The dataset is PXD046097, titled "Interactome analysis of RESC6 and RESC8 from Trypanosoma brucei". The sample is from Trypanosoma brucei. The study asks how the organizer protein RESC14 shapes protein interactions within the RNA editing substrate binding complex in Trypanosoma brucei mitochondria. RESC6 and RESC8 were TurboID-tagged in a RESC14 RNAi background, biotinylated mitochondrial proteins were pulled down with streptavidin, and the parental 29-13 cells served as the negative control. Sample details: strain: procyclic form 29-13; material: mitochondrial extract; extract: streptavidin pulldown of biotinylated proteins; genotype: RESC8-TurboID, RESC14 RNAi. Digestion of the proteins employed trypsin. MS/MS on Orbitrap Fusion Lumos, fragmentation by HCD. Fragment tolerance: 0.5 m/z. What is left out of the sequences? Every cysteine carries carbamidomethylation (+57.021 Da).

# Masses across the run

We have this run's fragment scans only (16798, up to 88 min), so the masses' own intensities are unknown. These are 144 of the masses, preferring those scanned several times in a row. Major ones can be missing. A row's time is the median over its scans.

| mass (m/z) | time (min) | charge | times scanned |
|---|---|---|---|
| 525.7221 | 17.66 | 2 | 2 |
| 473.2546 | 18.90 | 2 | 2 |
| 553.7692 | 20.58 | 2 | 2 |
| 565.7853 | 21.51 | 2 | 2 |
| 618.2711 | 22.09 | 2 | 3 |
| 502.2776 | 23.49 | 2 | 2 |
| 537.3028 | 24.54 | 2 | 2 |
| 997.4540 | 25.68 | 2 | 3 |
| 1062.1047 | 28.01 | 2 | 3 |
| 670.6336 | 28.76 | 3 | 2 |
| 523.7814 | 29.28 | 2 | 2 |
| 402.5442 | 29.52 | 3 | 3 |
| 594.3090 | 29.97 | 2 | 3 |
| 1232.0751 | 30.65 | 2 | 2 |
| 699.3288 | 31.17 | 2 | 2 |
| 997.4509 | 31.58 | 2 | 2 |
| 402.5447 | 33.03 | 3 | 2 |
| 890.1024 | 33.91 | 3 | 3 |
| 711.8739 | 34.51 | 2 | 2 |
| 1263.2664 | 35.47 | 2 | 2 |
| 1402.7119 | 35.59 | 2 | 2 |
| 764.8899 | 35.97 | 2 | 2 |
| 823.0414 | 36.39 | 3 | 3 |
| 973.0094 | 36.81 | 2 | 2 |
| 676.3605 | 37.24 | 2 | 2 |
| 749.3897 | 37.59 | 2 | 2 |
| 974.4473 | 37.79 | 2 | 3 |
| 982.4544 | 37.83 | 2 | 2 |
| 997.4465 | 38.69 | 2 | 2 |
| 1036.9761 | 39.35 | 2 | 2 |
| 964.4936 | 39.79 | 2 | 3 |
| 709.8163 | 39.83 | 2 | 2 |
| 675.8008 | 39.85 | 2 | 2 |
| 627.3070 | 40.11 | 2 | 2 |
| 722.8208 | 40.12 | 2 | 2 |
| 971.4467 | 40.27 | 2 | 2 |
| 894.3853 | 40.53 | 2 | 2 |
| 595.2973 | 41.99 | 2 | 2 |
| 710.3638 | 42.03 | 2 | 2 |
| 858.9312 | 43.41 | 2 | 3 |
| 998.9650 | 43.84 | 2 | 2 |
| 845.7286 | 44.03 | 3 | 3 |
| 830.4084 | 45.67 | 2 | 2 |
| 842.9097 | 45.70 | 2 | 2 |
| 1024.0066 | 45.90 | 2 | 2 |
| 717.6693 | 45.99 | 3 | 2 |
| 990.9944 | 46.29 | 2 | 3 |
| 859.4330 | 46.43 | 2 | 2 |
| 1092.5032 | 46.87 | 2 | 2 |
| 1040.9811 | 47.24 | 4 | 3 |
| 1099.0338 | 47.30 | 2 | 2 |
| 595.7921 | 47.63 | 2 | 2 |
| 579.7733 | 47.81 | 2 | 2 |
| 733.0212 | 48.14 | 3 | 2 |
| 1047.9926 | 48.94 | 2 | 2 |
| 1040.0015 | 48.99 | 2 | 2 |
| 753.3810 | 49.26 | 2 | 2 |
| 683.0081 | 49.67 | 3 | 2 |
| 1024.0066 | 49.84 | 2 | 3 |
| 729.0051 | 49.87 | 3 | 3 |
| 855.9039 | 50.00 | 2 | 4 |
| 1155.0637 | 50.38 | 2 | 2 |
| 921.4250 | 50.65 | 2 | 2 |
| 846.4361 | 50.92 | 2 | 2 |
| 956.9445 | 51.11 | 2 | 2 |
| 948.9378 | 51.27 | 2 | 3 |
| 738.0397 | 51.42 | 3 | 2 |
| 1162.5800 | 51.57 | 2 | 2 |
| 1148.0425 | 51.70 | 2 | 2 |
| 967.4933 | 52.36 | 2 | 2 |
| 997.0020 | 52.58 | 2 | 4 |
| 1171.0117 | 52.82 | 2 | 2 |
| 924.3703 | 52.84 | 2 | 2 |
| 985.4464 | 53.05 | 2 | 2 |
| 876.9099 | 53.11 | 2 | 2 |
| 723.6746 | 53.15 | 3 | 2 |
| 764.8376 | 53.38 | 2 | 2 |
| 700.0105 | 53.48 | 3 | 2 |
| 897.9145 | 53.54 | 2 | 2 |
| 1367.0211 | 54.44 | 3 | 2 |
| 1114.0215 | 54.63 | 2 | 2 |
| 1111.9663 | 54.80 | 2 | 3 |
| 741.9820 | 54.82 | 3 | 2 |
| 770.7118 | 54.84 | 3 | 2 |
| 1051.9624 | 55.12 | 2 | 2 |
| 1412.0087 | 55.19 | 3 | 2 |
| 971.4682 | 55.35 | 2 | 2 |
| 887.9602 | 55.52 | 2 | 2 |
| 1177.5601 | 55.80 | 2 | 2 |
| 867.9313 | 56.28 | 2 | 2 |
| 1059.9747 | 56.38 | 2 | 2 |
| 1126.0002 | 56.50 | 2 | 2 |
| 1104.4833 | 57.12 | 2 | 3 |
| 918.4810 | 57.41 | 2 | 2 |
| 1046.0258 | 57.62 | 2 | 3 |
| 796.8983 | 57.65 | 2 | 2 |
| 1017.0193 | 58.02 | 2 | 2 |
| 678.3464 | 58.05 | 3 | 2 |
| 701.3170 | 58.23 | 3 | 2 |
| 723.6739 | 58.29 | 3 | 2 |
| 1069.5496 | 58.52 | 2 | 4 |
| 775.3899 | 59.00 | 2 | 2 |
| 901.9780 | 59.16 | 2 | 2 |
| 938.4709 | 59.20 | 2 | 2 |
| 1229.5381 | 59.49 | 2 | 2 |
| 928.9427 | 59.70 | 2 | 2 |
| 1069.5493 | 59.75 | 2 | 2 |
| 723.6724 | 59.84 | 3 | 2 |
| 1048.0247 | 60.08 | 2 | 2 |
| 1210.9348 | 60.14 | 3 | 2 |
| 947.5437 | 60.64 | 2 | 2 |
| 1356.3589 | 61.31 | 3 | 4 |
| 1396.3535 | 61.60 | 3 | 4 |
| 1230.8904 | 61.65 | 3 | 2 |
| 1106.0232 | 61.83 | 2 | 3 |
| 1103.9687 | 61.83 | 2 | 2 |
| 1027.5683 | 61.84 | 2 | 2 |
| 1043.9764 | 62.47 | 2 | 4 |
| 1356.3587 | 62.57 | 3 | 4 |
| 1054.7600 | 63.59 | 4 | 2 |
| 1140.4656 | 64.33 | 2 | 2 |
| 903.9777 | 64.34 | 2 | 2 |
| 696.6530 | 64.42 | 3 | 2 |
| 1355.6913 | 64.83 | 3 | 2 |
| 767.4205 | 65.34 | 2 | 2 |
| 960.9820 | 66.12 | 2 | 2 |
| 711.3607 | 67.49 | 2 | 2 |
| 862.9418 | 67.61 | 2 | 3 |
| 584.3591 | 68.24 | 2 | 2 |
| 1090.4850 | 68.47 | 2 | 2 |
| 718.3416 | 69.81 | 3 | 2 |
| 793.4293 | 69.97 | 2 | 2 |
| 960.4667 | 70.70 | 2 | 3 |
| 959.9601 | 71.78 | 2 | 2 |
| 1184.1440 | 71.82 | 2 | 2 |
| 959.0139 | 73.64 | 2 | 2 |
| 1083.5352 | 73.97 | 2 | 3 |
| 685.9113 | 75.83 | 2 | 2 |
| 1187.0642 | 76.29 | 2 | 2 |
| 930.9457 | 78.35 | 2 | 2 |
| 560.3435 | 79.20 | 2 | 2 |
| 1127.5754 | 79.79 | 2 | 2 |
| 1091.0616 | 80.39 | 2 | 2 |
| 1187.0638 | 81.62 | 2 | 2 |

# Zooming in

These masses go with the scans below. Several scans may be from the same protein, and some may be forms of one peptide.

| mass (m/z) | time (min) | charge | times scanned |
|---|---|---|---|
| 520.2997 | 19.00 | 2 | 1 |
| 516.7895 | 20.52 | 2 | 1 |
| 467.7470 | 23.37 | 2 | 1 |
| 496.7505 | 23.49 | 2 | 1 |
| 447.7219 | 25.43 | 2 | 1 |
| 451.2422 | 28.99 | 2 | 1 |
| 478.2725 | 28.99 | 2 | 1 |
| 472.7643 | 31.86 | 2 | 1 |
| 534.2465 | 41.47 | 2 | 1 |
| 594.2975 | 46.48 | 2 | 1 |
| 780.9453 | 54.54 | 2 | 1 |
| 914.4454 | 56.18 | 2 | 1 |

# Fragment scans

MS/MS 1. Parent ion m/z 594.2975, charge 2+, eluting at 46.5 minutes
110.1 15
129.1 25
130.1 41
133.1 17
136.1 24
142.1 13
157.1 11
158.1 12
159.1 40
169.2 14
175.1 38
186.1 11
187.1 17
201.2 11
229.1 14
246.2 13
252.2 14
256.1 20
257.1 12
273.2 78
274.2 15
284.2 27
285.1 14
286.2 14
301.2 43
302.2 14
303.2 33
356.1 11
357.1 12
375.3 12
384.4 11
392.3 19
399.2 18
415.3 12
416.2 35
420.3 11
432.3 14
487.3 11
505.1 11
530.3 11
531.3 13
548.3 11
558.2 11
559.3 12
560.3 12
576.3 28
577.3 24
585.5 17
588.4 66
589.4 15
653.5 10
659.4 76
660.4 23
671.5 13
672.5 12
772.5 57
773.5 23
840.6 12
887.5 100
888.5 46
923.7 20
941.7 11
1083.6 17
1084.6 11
Best candidate: NWDLAGVEQR (99%)
Fragment ions:
157.1: y1-18
158.1: y1-17
159.1: immonium W
175.1: y1
273.2: a2
284.2: b2-17
301.2: b2
303.2: y2
399.2: b3-17
415.3: y3-17
416.2: b3
432.3: y3
531.3: y4
585.5: p-18^2
588.4: y5
589.4: y5+i
659.4: y6
660.4: y6+i
772.5: y7
773.5: y7+i
887.5: y8
888.5: y8+i

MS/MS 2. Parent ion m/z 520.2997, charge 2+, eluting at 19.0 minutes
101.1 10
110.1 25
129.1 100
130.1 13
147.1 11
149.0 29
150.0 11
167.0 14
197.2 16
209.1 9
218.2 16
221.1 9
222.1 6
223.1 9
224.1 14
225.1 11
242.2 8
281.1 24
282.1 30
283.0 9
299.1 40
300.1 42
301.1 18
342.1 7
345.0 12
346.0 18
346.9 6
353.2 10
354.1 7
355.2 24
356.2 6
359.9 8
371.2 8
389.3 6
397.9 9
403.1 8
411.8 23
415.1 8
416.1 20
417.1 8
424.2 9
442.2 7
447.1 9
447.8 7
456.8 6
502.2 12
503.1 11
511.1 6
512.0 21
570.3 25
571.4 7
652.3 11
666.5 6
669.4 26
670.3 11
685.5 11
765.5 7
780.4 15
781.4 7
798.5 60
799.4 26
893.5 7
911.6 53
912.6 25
Best candidate: KLEVSQHAK (99%)
Fragment ions:
101.1: a1
110.1: immonium H
129.1: y1-18
147.1: y1
218.2: y2
224.1: b2-18
242.2: b2
353.2: b3-18
355.2: y3
356.2: y3+i
371.2: b3
570.3: y5
571.4: y5+i
652.3: y6-17
669.4: y6
670.3: y6+i
685.5: b6
780.4: y7-18
798.5: y7
799.4: y7+i
911.6: y8
912.6: y8+i

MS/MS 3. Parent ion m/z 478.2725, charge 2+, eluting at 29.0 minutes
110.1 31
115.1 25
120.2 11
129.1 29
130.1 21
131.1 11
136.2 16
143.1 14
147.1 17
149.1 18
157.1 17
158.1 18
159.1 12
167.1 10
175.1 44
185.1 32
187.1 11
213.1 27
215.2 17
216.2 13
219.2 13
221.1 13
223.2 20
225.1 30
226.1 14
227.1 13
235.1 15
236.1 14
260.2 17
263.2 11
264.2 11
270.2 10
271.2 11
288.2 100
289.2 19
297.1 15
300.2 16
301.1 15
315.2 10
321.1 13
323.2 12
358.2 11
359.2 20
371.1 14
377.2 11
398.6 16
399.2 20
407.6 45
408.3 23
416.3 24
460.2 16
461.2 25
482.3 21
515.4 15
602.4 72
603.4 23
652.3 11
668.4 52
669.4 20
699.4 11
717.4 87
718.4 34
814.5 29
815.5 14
Best candidate: RLPDADLR (95%)
Fragment ions:
129.1: a1
157.1: y1-18
158.1: y1-17
175.1: y1
270.2: b2
271.2: y2-17
288.2: y2
482.3: b4
668.4: b6
669.4: b6+i

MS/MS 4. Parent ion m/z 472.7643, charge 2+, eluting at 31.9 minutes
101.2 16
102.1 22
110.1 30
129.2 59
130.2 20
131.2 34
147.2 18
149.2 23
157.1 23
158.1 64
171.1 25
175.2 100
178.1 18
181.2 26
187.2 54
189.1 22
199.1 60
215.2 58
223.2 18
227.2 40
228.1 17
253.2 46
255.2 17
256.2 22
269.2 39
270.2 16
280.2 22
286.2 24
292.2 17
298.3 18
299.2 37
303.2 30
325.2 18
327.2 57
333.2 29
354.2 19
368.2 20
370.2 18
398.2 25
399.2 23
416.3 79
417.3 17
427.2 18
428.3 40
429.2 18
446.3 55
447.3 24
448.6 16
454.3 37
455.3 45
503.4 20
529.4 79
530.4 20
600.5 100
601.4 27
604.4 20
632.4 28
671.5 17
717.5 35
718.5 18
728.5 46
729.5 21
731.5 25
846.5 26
Best candidate: ESGAALLQR (99%)
Fragment ions:
102.1: a1
157.1: y1-18
175.2: y1
189.1: a2
199.1: b2-18
256.2: b3-18
286.2: y2-17
303.2: y2
327.2: b4-18
398.2: b5-18
416.3: y3
417.3: y3+i
529.4: y4
530.4: y4+i
600.5: y5
601.4: y5+i
671.5: y6
728.5: y7
729.5: y7+i

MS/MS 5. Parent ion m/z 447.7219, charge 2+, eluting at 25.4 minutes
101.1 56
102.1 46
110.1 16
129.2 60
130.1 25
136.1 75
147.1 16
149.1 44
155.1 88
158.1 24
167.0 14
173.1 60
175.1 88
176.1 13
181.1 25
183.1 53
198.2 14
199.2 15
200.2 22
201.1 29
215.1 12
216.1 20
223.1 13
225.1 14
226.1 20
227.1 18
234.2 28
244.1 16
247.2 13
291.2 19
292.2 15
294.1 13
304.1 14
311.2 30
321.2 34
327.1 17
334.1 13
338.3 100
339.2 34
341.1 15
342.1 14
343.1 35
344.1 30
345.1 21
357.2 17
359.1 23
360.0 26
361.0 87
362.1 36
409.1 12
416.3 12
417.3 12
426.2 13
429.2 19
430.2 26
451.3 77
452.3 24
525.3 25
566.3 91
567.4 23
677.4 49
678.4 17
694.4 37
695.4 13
Best candidate: EAQDLYR (99%)
Fragment ions:
136.1: immonium Y
158.1: y1-17
173.1: a2
175.1: y1
183.1: b2-18
201.1: b2
311.2: b3-18
338.3: y2
426.2: b4-18
451.3: y3
452.3: y3+i
566.3: y4
567.4: y4+i
694.4: y5
695.4: y5+i

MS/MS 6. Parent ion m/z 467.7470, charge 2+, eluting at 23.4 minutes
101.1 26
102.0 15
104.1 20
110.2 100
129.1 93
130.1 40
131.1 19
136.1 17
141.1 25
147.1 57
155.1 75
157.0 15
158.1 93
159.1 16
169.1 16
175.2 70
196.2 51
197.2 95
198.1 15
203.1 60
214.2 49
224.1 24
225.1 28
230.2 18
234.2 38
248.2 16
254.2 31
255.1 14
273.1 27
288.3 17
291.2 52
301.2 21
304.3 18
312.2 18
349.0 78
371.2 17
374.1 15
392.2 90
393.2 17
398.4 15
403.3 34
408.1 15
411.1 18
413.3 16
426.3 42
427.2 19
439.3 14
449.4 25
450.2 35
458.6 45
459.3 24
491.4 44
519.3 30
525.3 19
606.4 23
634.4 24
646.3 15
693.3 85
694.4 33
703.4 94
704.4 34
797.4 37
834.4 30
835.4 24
Best candidate: QLSDVTGSK (99%)
Fragment ions:
101.1: a1
129.1: y1-18
147.1: y1
214.2: a2
224.1: b2-18
225.1: b2-17
234.2: y2
291.2: y3
301.2: a3
312.2: b3-17
392.2: y4
393.2: y4+i
426.3: b4-18
458.6: p-18^2
491.4: y5
525.3: b5-18
606.4: y6
693.3: y7
694.4: y7+i

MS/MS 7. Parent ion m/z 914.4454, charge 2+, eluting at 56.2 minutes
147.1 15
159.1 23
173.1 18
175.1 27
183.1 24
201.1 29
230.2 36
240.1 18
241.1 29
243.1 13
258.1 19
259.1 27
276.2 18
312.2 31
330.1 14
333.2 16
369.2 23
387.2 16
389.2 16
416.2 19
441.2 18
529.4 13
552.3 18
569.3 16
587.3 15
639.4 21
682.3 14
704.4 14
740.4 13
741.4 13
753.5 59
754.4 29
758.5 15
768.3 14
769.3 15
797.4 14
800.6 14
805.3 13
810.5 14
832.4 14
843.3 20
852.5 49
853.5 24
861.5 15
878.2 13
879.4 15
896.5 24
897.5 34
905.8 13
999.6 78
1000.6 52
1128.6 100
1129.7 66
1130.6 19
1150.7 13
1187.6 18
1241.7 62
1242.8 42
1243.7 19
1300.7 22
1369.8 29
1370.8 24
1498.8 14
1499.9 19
Best candidate: EAEEQLEFVNSYITR (99%)
Fragment ions:
173.1: a2
175.1: y1
183.1: b2-18
201.1: b2
258.1: y2-18
259.1: y2-17
276.2: y2
312.2: b3-18
330.1: b3
389.2: y3
441.2: b4-18
552.3: y4
569.3: b5-18
587.3: b5
639.4: y5
682.3: b6-18
753.5: y6
754.4: y6+i
852.5: y7
853.5: y7+i
905.8: p-18^2
999.6: y8
1000.6: y8+i
1128.6: y9
1129.7: y9+i
1241.7: y10
1242.8: y10+i
1369.8: y11
1370.8: y11+i
1498.8: y12

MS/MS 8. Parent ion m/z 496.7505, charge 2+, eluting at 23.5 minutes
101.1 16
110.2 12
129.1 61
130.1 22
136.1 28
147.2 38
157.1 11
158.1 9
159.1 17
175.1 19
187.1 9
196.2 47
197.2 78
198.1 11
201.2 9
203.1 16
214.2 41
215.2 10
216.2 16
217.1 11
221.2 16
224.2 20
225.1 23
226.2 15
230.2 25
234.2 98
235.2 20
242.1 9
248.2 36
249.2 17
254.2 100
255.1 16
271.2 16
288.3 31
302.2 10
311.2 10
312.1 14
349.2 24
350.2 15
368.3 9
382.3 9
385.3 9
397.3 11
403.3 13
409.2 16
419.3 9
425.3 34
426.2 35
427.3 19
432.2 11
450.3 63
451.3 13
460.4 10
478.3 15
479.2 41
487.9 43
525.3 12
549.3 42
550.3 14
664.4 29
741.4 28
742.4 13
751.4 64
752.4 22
Best candidate: QLSDVTDSK (99%)
Fragment ions:
101.1: a1
129.1: y1-18
147.2: y1
214.2: a2
216.2: y2-18
224.2: b2-18
225.1: b2-17
234.2: y2
242.1: b2
311.2: b3-18
312.1: b3-17
349.2: y3
426.2: b4-18
432.2: y4-18
450.3: y4
451.3: y4+i
487.9: p-18^2
525.3: b5-18
549.3: y5
550.3: y5+i
664.4: y6
741.4: b7-18
751.4: y7
752.4: y7+i

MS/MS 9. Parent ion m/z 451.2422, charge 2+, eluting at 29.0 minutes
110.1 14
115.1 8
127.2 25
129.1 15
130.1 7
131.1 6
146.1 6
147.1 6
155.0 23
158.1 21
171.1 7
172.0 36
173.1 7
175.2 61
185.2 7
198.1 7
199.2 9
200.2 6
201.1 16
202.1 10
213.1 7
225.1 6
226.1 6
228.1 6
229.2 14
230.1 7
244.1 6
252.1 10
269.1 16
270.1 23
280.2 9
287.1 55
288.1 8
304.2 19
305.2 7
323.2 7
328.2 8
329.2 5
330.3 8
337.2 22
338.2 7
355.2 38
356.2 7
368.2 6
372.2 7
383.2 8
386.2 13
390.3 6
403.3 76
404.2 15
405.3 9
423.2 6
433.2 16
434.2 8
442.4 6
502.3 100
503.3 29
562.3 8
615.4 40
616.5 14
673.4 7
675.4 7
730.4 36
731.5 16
Best candidate: GNDLVVER (99%)
Fragment ions:
155.0: b2-17
158.1: y1-17
172.0: b2
175.2: y1
269.1: b3-18
270.1: b3-17
287.1: b3
304.2: y2
372.2: a4
383.2: b4-17
386.2: y3-17
403.3: y3
404.2: y3+i
502.3: y4
503.3: y4+i
615.4: y5
616.5: y5+i
730.4: y6
731.5: y6+i

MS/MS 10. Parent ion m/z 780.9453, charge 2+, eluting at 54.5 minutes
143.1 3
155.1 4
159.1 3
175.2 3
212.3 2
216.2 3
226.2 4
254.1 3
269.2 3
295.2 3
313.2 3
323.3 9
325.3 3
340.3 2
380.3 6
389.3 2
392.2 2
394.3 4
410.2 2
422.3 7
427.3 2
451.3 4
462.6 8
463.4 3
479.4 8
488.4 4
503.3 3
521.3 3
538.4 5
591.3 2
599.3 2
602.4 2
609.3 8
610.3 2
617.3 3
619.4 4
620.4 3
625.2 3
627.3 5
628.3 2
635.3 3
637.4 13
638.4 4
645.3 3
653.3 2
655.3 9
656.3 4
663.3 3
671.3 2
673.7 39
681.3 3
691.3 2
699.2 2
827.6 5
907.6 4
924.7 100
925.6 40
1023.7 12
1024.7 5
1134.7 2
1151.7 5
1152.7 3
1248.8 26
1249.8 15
Best candidate: SAGPPQVPPLEVTLR (99%)
Fragment ions:
159.1: b2
175.2: y1
216.2: b3
295.2: b4-18
313.2: b4
389.3: y3
392.2: b5-18
410.2: b5
488.4: y4
521.3: b6-17
538.4: b6
617.3: y5
619.4: b7-18
637.4: b7
638.4: b7+i
673.7: y12^2
827.6: y7
907.6: y8-17
924.7: y8
925.6: y8+i
1023.7: y9
1024.7: y9+i
1134.7: y10-17
1151.7: y10
1152.7: y10+i
1248.8: y11
1249.8: y11+i

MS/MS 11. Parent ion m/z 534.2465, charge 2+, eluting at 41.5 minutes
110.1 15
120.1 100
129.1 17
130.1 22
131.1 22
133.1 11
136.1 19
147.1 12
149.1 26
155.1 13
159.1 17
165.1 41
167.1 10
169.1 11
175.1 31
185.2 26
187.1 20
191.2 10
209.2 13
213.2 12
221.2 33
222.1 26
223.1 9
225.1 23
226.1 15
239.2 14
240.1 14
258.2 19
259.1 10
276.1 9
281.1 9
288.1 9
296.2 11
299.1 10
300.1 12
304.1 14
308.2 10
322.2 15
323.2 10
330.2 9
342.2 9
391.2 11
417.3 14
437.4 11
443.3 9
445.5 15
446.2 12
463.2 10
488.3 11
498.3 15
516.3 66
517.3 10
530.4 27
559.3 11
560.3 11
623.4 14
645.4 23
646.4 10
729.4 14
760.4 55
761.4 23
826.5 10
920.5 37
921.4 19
Best candidate: FCDDLIER (99%)
Fragment ions:
175.1: y1
304.1: y2
308.2: b2
417.3: y3
530.4: y4
645.4: y5
646.4: y5+i
760.4: y6
761.4: y6+i
920.5: y7
921.4: y7+i

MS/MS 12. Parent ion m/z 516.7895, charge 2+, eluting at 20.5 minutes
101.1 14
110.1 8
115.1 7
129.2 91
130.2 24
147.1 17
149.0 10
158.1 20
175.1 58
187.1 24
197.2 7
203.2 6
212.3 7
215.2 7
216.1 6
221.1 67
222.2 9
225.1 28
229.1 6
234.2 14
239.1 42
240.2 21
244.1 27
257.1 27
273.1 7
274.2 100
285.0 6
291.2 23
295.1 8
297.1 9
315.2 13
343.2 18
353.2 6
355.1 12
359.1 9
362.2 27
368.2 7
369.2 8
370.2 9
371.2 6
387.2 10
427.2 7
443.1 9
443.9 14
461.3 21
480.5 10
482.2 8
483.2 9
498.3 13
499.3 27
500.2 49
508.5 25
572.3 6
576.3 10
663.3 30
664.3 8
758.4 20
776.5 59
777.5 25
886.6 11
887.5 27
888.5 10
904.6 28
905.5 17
Best candidate: KQLSDVAGSK (99%)
Fragment ions:
101.1: a1
129.2: y1-18
147.1: y1
229.1: a2
234.2: y2
239.1: b2-18
257.1: b2
273.1: y3-18
274.2: y3-17
291.2: y3
353.2: b3-17
362.2: y4
370.2: b3
443.9: b9^2 or y9-18^2
461.3: y5
572.3: b5
576.3: y6
663.3: y7
664.3: y7+i
758.4: y8-18
776.5: y8
777.5: y8+i
886.6: b9
904.6: y9
905.5: y9+i

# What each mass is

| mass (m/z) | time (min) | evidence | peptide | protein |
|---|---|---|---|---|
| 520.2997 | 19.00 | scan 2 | KLEVSQHAK | 60S ribosomal protein L37a, putative (Q38AW9) |
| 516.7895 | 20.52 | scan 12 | KQLSDVAGSK | IF rod domain-containing protein (Q382P4) |
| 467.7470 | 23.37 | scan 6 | QLSDVTGSK | IF rod domain-containing protein (Q382P4) |
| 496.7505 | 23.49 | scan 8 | QLSDVTDSK | IF rod domain-containing protein (Q382P4) |
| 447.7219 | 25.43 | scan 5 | EAQDLYR | Letm1 RBD domain-containing protein (Q38CI8) |
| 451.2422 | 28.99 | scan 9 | GNDLVVER | Chaperone protein DNAJ, putative (Q38DE1) |
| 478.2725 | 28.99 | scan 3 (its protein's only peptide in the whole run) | RLPDADLR | Tb03.28C22.730 (rests on one peptide) |
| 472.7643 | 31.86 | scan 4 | ESGAALLQR | Uncharacterized protein (Q385L8) |
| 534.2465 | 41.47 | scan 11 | FCDDLIER | Uncharacterized protein (Q385L8) |
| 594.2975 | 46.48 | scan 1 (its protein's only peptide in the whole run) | NWDLAGVEQR | Uncharacterized protein (Q38BH6) (rests on one peptide) |
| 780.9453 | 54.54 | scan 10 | SAGPPQVPPLEVTLR | Chaperone protein DNAJ, putative (Q38DE1) |
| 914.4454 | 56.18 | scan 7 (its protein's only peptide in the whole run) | EAEEQLEFVNSYITR | Tb07.43M14.200 (rests on one peptide) |

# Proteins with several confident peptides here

- Scans 4 and 11: 2 peptides of Uncharacterized protein (Tb11.02.3180, Q385L8). These scans cover residues 433-440 and 471-479 of its 812 residues.
- Scans 6, 8 and 12: 3 peptides of IF rod domain-containing protein (Tb11.52.0008, Q382P4). These scans cover residues 657-665, 716-725 and 1080-1088 of its 1299 residues.
- Scans 9 and 10: 2 peptides of Chaperone protein DNAJ, putative (Tb09.211.3680, Q38DE1). These scans cover residues 141-155 and 299-306 of its 451 residues.